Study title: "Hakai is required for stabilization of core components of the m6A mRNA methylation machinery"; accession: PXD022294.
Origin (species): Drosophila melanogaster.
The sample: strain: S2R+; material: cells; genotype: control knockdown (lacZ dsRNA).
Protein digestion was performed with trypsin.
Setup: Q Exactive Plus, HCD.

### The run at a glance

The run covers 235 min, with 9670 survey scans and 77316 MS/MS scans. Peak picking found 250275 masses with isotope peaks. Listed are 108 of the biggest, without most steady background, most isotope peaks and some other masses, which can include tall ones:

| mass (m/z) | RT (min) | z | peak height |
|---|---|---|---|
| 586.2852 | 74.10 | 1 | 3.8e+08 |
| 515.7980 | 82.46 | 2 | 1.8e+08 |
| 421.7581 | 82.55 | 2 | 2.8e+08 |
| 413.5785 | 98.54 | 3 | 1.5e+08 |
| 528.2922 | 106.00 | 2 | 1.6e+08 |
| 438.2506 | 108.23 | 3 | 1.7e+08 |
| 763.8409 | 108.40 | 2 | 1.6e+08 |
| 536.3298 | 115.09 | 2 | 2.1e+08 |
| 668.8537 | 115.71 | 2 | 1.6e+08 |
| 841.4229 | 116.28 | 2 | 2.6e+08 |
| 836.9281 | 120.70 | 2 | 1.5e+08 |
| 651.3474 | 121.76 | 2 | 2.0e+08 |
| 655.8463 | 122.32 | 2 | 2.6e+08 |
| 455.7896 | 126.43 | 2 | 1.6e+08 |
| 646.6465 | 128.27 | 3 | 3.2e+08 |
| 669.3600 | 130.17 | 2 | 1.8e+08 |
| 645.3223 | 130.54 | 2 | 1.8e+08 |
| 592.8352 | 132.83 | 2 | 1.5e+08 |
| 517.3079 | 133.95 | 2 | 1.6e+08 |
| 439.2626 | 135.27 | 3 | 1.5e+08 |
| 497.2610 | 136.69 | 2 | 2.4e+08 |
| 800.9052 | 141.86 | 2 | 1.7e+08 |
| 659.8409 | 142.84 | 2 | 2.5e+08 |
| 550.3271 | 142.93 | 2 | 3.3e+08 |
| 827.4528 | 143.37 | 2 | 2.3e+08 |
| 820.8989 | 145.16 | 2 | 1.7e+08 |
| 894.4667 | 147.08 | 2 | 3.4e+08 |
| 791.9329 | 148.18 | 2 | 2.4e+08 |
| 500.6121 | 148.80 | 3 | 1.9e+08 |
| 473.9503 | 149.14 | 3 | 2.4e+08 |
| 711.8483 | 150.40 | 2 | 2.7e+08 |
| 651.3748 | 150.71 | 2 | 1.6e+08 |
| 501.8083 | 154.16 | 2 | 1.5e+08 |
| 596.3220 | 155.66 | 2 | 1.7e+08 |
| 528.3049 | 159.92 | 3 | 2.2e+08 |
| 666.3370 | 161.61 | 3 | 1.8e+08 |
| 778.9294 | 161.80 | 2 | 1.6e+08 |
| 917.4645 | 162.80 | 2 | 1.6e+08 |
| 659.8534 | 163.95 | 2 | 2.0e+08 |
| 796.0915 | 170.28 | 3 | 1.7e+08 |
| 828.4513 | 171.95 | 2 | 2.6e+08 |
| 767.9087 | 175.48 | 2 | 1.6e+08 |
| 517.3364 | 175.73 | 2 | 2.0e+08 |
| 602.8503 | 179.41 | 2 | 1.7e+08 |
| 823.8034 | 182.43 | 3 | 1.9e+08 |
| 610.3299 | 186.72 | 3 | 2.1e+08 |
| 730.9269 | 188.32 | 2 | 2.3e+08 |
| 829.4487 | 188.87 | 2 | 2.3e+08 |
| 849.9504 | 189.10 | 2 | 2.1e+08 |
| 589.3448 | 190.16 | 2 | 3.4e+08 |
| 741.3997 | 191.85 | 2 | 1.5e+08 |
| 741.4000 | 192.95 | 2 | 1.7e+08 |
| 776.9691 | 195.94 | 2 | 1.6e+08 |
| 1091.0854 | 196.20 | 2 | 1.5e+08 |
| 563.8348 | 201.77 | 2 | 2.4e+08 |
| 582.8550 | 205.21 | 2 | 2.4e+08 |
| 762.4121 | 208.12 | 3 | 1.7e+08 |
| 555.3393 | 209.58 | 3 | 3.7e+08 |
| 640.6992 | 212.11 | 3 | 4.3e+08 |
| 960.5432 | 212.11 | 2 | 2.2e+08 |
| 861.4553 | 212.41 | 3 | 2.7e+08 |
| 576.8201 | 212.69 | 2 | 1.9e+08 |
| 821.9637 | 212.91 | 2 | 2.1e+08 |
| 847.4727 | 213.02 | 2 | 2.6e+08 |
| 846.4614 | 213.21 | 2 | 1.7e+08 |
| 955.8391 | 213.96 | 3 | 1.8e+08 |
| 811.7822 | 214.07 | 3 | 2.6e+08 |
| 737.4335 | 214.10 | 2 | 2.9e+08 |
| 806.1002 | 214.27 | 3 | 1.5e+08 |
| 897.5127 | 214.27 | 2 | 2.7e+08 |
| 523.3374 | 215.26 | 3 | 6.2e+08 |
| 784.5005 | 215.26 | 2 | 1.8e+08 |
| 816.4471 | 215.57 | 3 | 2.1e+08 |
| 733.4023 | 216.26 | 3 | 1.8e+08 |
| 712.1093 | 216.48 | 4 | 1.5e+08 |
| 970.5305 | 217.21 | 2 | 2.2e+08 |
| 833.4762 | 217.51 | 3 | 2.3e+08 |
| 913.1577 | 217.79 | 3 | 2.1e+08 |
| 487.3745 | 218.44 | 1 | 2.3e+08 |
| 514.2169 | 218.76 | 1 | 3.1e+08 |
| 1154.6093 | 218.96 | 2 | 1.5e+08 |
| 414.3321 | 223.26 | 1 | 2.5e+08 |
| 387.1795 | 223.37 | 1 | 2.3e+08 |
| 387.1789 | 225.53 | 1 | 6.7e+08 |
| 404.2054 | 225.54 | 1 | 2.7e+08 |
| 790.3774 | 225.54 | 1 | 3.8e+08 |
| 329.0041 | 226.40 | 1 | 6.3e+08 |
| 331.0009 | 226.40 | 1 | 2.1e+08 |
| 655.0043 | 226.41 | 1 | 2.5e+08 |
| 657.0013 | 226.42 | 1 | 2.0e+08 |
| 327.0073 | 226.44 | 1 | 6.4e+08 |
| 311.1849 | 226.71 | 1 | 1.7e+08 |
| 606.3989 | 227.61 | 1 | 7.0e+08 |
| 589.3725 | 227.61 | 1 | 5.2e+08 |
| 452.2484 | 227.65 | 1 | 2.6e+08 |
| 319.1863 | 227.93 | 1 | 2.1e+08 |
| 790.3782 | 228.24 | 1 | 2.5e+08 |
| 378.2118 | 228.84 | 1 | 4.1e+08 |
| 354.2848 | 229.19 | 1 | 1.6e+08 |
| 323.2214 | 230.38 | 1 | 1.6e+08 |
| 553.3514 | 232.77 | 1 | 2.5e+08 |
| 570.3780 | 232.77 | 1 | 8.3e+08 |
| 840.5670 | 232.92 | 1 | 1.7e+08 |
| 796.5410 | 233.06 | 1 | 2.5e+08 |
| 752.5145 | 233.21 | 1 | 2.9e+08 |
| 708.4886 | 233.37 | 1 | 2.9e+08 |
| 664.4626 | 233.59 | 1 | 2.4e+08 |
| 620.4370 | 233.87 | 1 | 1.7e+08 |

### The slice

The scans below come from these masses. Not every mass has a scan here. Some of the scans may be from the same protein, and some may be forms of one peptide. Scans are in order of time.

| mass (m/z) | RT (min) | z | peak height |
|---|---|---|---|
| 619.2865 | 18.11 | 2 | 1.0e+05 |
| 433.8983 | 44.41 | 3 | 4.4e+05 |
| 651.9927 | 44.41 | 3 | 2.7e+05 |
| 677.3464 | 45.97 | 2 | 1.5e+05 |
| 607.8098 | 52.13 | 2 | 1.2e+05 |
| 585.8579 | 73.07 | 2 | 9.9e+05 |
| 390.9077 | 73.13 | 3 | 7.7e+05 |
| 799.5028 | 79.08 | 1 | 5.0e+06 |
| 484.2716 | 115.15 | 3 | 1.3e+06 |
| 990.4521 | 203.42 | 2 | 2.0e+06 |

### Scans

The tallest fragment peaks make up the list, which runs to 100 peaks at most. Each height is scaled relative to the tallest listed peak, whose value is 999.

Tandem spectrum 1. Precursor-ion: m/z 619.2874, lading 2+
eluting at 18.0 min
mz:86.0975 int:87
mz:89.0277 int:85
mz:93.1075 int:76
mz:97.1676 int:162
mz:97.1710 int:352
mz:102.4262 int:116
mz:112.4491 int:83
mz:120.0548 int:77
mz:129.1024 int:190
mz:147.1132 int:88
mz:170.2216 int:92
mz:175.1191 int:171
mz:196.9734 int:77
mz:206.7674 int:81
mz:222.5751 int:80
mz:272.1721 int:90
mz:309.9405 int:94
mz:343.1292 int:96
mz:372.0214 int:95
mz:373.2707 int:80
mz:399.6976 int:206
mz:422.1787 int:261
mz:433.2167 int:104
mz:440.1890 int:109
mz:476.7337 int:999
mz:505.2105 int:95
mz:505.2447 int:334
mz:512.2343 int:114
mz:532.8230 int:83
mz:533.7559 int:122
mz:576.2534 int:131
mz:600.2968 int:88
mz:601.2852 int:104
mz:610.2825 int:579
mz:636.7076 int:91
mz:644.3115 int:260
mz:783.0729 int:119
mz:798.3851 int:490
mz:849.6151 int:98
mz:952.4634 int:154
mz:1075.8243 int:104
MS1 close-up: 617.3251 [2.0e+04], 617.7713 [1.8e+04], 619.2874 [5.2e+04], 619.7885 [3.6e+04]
Peptide: GGGGGPGPGPGGGGSGR
Conf.: strong, 90%
Source protein: DNA topoisomerase 3-alpha (Top3alpha, Q9NG98)
Assignments: 175.1191 [y1] | 399.6976 [y10²⁺] | 422.1787 [b7-H2O] | 433.2167 [y5] | 440.1890 [b7] | 476.7337 [y12²⁺] | 505.2447 [y13²⁺] | 533.7559 [y14²⁺] | 576.2534 [b9-H2O] | 610.2825 [parent-H2O²⁺] | 644.3115 [y8] | 798.3851 [y10] | 952.4634 [y12]

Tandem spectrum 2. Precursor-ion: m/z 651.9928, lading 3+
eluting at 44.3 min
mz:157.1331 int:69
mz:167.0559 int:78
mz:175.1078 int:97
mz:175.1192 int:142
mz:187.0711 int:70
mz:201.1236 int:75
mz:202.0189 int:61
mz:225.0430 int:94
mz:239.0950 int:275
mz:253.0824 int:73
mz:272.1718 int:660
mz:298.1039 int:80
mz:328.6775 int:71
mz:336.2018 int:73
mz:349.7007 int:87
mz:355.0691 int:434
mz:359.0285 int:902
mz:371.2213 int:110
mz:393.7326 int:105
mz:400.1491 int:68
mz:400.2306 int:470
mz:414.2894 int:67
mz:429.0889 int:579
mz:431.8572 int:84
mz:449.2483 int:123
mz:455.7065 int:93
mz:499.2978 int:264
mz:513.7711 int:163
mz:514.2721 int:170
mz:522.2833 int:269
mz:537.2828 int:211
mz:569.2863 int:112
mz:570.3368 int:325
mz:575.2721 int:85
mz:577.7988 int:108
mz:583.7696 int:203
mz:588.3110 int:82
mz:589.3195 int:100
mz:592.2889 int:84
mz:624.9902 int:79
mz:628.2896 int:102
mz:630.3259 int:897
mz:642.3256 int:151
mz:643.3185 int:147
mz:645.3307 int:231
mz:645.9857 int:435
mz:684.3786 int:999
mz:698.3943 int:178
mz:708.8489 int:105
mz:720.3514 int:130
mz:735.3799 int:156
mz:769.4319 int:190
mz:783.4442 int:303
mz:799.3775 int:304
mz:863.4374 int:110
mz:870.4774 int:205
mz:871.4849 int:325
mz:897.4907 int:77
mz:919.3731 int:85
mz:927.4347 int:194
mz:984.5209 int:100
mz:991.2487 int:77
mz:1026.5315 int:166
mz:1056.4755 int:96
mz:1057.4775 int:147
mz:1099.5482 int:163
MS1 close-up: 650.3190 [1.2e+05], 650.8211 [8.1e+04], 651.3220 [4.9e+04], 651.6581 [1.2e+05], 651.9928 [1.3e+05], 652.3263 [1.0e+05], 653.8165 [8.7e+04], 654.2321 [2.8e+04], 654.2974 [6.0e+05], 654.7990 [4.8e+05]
Peptide: ASVLMVPAQMAHQ(deam)ERER
Conf.: very weak, 25%
Competing matches: LAQEGLQTSNAFM(ox)GASRR isolated at M+1, very weak, 10%
Source protein: C2H2-type domain-containing protein (Dmel\CG11122, Q9VZ30), if the peptide is right
Assignments for the leading candidate: 175.1192 [y1] | 645.9857 [parent-H2O³⁺] | 698.3943 [b7] | 769.4319 [b8] | 897.4907 [b9] | 1057.4775 [y8]

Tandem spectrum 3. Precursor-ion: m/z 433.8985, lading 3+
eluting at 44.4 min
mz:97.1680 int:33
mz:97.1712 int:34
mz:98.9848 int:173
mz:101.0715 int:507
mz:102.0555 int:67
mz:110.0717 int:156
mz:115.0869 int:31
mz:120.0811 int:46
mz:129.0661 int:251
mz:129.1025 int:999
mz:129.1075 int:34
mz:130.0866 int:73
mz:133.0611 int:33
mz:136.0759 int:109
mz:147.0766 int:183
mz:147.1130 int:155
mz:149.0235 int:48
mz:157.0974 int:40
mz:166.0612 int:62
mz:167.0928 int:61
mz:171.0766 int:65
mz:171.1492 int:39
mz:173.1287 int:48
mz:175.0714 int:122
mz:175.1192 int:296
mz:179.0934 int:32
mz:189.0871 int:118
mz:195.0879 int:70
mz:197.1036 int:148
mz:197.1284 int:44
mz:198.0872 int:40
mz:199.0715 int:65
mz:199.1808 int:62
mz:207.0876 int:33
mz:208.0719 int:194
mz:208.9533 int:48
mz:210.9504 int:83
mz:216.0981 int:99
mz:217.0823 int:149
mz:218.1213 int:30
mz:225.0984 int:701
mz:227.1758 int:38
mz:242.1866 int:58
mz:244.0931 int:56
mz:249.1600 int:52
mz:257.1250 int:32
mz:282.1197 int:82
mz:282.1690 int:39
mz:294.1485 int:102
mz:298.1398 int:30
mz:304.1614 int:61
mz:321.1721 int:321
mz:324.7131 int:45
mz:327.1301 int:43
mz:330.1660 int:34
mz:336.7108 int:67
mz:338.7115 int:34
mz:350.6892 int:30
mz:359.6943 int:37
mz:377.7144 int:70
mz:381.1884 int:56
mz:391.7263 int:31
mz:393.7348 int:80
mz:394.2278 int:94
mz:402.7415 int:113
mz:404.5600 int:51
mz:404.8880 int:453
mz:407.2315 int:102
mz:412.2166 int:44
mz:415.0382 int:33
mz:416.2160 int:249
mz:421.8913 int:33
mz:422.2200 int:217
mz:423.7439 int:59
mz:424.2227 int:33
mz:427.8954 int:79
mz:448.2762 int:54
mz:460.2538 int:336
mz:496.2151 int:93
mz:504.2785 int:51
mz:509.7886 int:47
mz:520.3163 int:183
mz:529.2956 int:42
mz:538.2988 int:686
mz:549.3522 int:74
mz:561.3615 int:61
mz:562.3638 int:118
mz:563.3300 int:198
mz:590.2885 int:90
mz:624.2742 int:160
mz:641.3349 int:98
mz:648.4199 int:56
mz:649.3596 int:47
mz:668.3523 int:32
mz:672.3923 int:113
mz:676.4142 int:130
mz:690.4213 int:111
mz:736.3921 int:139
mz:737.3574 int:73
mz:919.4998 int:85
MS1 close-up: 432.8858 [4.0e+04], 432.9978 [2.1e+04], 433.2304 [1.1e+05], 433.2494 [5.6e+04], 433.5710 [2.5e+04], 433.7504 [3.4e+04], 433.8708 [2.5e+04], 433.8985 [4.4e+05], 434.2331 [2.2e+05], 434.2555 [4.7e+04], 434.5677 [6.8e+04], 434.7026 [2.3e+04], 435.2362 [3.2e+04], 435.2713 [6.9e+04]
Peptide: unidentified

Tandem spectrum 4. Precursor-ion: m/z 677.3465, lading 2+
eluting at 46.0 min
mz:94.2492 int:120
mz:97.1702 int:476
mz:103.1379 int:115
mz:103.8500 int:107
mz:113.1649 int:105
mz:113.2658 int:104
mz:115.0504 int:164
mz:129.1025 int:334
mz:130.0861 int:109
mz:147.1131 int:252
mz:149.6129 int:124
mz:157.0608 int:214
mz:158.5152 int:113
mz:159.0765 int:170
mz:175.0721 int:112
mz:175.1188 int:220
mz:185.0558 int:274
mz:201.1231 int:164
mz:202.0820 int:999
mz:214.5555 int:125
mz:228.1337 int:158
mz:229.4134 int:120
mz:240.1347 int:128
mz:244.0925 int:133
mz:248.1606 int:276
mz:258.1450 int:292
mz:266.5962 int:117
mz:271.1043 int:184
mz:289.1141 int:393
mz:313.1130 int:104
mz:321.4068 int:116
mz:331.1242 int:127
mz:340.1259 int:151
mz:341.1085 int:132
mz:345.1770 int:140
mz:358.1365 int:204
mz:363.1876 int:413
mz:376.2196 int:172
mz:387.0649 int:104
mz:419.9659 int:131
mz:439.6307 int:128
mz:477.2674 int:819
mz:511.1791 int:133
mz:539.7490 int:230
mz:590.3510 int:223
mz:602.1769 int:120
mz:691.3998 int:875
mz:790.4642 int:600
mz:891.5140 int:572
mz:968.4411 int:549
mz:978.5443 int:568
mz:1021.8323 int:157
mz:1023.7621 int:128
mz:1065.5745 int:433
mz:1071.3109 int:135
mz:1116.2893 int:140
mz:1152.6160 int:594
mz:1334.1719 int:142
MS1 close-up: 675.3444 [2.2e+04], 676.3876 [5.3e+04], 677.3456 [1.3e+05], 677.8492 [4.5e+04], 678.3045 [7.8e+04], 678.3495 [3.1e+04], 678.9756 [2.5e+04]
Peptide: SNSSSTVTITQTK
Conf.: very strong, 99%
Source protein: DNA topoisomerase 3-alpha (Top3alpha, Q9NG98)
Assignments: 129.1025 [y1-H2O] | 130.0861 [y1-NH3] | 147.1131 [y1] | 157.0608 [int SS-H2O] | 175.0721 [int SS] | 185.0558 [b2-NH3] | 201.1231 [int TV] | 202.0820 [b2] | 248.1606 [y2] | 271.1043 [b3-H2O] | 289.1141 [b3] | 358.1365 [b4-H2O] | 376.2196 [y3] | 477.2674 [y4] | 590.3510 [y5] | 691.3998 [y6] | 790.4642 [y7] | 891.5140 [y8] | 978.5443 [y9] | 1065.5745 [y10] | 1152.6160 [y11]

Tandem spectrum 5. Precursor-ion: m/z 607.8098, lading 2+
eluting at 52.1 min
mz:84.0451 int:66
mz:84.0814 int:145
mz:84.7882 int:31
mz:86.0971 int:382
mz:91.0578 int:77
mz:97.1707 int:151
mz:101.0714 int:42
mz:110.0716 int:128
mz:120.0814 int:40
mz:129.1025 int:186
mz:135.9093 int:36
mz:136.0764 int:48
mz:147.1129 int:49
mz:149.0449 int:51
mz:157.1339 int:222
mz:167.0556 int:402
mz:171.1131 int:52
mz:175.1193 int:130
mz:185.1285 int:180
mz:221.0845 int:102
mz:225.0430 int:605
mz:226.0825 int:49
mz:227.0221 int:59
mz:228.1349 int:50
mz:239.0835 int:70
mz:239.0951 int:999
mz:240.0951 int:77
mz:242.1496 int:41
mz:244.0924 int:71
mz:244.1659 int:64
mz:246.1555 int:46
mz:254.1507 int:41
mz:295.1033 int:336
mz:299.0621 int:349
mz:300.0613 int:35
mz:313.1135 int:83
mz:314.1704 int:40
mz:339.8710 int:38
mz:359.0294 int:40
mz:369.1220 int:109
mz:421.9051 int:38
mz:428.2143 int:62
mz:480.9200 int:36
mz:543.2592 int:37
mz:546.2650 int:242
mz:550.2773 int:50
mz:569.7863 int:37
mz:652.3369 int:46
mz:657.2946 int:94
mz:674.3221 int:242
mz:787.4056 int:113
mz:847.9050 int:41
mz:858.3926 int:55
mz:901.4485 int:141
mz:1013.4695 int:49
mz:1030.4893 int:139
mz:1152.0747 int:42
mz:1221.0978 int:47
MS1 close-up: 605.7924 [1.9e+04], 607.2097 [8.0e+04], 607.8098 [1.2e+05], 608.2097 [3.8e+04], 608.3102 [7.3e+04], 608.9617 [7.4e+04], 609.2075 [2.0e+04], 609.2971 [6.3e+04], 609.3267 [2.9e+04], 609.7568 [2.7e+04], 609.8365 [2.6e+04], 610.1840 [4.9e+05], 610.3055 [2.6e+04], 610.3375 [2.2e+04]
Peptide: LAENLQGNEAR
Conf.: very strong, 99%
Source protein: DNA topoisomerase 3-alpha (Top3alpha, Q9NG98)
Assignments: 84.0451 [immonium E-H2O] | 86.0971 [immonium L/I] | 101.0714 [immonium Q] | 157.1339 [a2] | 175.1193 [y1] | 185.1285 [b2] | 246.1555 [y2] | 314.1704 [b3] | 428.2143 [b4] | 546.2650 [y5] | 657.2946 [y6-NH3] | 674.3221 [y6] | 787.4056 [y7] | 901.4485 [y8] | 1013.4695 [y9-NH3] | 1030.4893 [y9]

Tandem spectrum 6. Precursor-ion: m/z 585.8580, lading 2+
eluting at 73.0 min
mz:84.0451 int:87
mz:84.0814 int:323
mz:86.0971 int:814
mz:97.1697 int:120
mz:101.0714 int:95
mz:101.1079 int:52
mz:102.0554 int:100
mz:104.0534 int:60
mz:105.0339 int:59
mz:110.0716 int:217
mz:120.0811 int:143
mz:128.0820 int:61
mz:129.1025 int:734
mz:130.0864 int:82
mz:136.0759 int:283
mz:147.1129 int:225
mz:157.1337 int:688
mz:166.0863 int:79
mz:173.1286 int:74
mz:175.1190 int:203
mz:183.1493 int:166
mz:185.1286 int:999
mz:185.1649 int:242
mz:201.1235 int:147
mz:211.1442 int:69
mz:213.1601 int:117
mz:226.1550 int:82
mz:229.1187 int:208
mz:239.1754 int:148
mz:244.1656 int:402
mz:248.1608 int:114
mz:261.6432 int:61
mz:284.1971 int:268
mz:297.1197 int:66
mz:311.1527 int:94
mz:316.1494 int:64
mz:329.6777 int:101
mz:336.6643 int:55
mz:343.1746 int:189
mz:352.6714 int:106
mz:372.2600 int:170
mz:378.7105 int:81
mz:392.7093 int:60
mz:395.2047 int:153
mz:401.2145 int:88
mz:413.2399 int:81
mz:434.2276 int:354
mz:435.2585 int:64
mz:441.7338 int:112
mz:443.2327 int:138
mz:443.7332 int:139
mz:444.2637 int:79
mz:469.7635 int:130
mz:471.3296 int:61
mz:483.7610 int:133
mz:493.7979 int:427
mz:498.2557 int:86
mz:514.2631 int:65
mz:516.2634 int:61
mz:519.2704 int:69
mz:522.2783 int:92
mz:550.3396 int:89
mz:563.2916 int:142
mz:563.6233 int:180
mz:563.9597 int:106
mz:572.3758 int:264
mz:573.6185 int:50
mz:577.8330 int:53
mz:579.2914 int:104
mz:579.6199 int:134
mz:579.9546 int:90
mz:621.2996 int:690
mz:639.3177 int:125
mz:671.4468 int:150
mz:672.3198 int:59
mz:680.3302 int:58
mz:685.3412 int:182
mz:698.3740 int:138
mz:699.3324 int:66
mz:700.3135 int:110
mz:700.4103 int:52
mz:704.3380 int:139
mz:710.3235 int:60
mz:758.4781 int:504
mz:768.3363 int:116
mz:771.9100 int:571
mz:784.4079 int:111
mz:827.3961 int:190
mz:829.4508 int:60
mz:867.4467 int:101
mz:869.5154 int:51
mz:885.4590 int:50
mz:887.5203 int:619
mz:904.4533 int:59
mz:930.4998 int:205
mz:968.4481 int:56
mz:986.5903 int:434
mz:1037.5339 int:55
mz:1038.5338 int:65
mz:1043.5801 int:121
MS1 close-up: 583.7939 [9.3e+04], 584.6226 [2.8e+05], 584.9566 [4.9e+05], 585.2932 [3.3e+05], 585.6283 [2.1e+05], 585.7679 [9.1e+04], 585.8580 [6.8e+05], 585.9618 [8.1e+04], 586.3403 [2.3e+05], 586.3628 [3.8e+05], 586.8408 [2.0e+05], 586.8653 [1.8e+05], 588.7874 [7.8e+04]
Peptide: ALVESVTVKPK
Conf.: very strong, 99%
Source protein: DNA topoisomerase 3-alpha (Top3alpha, Q9NG98)
Assignments: 84.0451 [immonium E-H2O] | 84.0814 [immonium K-NH3] | 86.0971 [immonium L/I] | 101.1079 [immonium K] | 102.0554 [immonium E] | 129.1025 [y1-H2O] | 130.0864 [y1-NH3] | 147.1129 [y1] | 157.1337 [a2] | 185.1286 [b2] | 226.1550 [y2-H2O] | 244.1656 [y2] | 284.1971 [b3] | 316.1494 [int VES] | 372.2600 [y3] | 413.2399 [b4] | 435.2585 [y8-H2O²⁺] | 444.2637 [y8²⁺] | 471.3296 [y4] | 493.7979 [y9²⁺] | 550.3396 [y10²⁺] | 572.3758 [y5] | 671.4468 [y6] | 758.4781 [y7] | 869.5154 [y8-H2O] | 887.5203 [y8] | 986.5903 [y9]
Likely interfering peptide: VRHEYVTVM(ox)PEGYR, 3+, precursor 584.62. Ions: 175.1190 [y1] | 395.2047 [y3] | 522.2783 [b4] | 621.2996 [y5] | 685.3412 [b5] | 768.3363 [y6] | 784.4079 [b6] | 885.4590 [b7] | 968.4481 [y8]

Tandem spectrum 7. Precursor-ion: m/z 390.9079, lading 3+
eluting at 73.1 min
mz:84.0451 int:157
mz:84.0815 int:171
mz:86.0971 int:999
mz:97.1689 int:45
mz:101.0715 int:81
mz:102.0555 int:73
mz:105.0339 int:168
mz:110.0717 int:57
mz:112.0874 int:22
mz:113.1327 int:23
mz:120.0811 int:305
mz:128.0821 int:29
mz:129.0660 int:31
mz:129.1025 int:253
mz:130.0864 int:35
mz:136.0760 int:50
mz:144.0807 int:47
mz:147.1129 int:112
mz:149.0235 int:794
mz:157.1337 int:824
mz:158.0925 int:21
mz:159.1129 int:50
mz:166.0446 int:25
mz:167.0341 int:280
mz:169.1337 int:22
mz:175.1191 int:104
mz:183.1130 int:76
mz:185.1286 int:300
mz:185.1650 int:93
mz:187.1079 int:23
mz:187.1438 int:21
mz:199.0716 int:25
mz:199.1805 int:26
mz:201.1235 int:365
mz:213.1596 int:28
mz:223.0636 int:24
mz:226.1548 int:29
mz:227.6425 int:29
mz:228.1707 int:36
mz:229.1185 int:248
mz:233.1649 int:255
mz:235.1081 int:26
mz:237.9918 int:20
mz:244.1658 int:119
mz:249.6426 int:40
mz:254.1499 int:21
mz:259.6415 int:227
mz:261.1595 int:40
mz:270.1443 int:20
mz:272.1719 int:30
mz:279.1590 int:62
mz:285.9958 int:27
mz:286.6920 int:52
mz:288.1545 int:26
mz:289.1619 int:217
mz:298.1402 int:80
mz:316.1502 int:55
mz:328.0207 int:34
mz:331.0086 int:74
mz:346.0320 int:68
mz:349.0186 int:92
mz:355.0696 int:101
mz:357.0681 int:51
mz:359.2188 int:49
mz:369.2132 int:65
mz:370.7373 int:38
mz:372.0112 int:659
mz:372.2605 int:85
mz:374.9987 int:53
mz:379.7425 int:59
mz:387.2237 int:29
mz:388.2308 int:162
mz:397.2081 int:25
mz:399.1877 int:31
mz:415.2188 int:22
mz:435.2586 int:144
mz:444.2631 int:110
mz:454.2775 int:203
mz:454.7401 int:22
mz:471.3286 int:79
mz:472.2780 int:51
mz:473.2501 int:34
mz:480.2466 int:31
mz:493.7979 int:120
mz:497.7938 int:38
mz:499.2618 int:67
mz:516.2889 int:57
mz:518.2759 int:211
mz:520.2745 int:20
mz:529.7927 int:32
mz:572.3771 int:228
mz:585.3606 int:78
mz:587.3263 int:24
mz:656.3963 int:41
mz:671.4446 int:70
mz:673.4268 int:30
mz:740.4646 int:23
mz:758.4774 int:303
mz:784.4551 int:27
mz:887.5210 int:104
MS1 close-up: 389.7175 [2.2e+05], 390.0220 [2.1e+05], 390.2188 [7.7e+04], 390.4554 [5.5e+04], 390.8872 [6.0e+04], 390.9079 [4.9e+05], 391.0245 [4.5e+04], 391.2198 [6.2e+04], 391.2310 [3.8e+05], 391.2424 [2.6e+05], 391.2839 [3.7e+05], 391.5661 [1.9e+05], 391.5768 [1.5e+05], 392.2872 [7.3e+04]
Same neutral mass as scan 6, in a different charge state and at about the same time. Shared peaks include that scan's y3, y4, y5, y6, y7, y8, y8²⁺ and y9²⁺.
Peptide: ALVESVTVKPK
Conf.: very strong, 99%
Source protein: DNA topoisomerase 3-alpha (Top3alpha, Q9NG98)
Assignments: 84.0451 [immonium E-H2O] | 84.0815 [immonium K-NH3] | 86.0971 [immonium L/I] | 102.0555 [immonium E] | 129.1025 [y1-H2O] | 130.0864 [y1-NH3] | 147.1129 [y1] | 157.1337 [a2] | 185.1286 [b2] | 226.1548 [y2-H2O] | 244.1658 [y2] | 270.1443 [int SVT-H2O] | 286.6920 [y5²⁺] | 288.1545 [int SVT] | 298.1402 [int VES-H2O] | 316.1502 [int VES] | 370.7373 [y7-H2O²⁺] | 372.2605 [y3] | 379.7425 [y7²⁺] | 387.2237 [int SVTV] | 415.2188 [int VESV] | 435.2586 [y8-H2O²⁺] | 444.2631 [y8²⁺] | 471.3286 [y4] | 493.7979 [y9²⁺] | 572.3771 [y5] | 671.4446 [y6] | 740.4646 [y7-H2O] | 758.4774 [y7] | 887.5210 [y8]
Likely interfering peptide: KLTELAQVGGR, 3+, precursor 391.23. Ions: 175.1191 [y1] | 289.1619 [y3] | 388.2308 [y4] | 472.2780 [b4] | 516.2889 [y5] | 585.3606 [b5] | 587.3263 [y6] | 656.3963 [b6] | 784.4551 [b7]

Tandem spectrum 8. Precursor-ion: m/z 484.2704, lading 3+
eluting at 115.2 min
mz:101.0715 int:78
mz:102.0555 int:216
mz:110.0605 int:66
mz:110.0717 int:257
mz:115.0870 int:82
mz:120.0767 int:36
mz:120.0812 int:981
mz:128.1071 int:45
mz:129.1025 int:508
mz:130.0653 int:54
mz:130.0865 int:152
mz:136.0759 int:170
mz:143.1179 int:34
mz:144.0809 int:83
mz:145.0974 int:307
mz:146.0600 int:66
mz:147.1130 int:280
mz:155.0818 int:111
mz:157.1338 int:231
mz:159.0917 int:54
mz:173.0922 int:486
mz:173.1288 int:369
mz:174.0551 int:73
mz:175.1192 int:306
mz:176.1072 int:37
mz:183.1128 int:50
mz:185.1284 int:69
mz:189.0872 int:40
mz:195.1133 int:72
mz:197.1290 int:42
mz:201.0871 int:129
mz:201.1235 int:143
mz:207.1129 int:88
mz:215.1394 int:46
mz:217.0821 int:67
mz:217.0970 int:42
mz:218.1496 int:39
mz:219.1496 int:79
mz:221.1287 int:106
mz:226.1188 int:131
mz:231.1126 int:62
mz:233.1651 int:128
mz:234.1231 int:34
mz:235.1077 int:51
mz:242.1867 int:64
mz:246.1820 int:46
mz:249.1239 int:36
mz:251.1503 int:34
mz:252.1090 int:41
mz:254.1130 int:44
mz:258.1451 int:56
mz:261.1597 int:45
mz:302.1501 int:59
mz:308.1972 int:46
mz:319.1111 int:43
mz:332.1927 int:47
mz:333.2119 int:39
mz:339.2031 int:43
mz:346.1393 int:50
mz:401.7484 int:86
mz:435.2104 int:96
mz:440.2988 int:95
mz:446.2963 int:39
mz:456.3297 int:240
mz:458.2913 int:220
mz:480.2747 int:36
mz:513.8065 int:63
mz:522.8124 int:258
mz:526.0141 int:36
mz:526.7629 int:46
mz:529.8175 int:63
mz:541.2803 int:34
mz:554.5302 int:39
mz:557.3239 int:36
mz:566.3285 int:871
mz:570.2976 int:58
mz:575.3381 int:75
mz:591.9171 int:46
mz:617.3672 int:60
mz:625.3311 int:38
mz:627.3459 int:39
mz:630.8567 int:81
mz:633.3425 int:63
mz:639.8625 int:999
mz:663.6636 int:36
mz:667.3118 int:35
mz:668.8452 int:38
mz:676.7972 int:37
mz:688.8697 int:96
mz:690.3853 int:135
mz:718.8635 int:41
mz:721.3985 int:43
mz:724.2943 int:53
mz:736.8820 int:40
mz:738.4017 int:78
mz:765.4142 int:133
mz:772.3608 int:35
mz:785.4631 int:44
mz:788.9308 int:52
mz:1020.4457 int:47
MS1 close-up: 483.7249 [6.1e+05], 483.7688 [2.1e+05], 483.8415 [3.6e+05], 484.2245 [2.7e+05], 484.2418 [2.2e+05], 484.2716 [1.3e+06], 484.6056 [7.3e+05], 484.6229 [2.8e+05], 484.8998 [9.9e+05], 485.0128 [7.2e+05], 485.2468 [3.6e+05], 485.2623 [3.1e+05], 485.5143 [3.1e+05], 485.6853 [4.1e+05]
Peptide: ATFSEITTVAVRR
Conf.: strong, 95%
Source protein: DNA topoisomerase 3-alpha (Top3alpha, Q9NG98)
Assignments: 102.0555 [immonium E] | 120.0812 [immonium F] | 145.0974 [a2] | 155.0818 [b2-H2O] | 173.0922 [b2] | 173.1288 [int TV-CO] | 175.1192 [y1] | 183.1128 [int TV-H2O] | 189.0872 [int SE-CO] | 197.1290 [int IT-H2O] | 201.1235 [int TV] | 207.1129 [int FS-CO] | 215.1394 [int IT] | 217.0821 [int SE] | 217.0970 [int FS-H2O] | 221.1287 [int TF-CO] | 231.1126 [int TF-H2O] | 235.1077 [int FS] | 249.1239 [int TF] | 302.1501 [b3-H2O] | 401.7484 [y7²⁺] | 458.2913 [y8²⁺] | 513.8065 [y9-H2O²⁺] | 522.8124 [y9²⁺] | 557.3239 [y10-H2O²⁺] | 566.3285 [y10²⁺] | 630.8567 [y11-H2O²⁺] | 639.8625 [y11²⁺] | 690.3853 [y12²⁺] | 785.4631 [y7-NH3]

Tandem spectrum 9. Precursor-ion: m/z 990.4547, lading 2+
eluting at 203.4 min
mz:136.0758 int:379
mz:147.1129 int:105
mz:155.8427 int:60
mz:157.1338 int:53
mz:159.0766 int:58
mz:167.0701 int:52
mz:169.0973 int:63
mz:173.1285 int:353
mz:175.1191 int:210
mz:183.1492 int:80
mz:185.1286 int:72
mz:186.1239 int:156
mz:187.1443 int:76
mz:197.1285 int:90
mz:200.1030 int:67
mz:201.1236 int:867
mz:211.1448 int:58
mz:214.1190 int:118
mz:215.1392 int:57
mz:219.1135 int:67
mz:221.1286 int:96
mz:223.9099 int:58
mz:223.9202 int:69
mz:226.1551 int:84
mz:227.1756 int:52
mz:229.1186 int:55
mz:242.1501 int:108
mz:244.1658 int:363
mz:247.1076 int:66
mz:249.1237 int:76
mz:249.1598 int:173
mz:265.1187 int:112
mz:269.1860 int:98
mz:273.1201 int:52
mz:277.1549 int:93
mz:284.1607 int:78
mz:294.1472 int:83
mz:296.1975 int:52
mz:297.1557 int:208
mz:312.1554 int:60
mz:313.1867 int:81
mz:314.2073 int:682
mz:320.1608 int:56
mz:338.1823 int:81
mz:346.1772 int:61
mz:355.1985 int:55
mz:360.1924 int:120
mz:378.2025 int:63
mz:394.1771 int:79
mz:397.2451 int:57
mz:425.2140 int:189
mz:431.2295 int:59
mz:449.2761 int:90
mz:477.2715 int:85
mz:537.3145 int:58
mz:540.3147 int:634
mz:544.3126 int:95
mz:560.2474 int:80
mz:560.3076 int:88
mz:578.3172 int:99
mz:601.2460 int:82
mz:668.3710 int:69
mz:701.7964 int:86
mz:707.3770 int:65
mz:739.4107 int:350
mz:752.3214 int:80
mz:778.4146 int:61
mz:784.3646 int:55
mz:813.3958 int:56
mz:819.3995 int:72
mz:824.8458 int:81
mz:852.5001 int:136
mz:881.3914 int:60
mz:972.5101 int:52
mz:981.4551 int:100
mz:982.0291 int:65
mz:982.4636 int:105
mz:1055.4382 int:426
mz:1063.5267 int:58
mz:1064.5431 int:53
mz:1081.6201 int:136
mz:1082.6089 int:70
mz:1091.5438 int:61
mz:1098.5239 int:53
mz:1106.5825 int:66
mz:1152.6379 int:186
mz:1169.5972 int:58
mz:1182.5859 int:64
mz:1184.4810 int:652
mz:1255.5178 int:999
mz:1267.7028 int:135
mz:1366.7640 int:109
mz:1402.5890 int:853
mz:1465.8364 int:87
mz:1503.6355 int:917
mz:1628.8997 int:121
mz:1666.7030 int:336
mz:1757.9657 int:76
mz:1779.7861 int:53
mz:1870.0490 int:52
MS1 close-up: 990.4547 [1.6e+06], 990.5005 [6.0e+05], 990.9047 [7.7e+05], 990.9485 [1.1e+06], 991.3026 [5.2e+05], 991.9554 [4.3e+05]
Peptide: none found

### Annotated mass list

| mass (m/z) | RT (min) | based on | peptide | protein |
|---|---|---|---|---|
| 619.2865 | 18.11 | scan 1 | GGGGGPGPGPGGGGSGR | Top3alpha |
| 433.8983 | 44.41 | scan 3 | unknown | - |
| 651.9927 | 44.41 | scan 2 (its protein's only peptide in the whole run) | ASVLMVPAQMAHQ(deam)ERER (only a guess) | C2H2-type domain-containing protein (Q9VZ30), if the peptide is right (rests on one peptide) |
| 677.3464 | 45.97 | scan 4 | SNSSSTVTITQTK | Top3alpha |
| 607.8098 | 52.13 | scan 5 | LAENLQGNEAR | Top3alpha |
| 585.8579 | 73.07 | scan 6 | ALVESVTVKPK | Top3alpha |
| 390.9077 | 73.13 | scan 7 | ALVESVTVKPK | Top3alpha |
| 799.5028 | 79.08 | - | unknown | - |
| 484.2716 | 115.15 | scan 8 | ATFSEITTVAVRR | Top3alpha |
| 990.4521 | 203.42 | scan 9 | unknown | - |

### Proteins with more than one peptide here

- Scans 1, 4, 5, 6, 7 and 8: 5 peptides of DNA topoisomerase 3-alpha (Top3alpha, Q9NG98). These scans cover residues 168-180, 303-313, 415-425, 770-786 and 1121-1133 of its 1250 residues.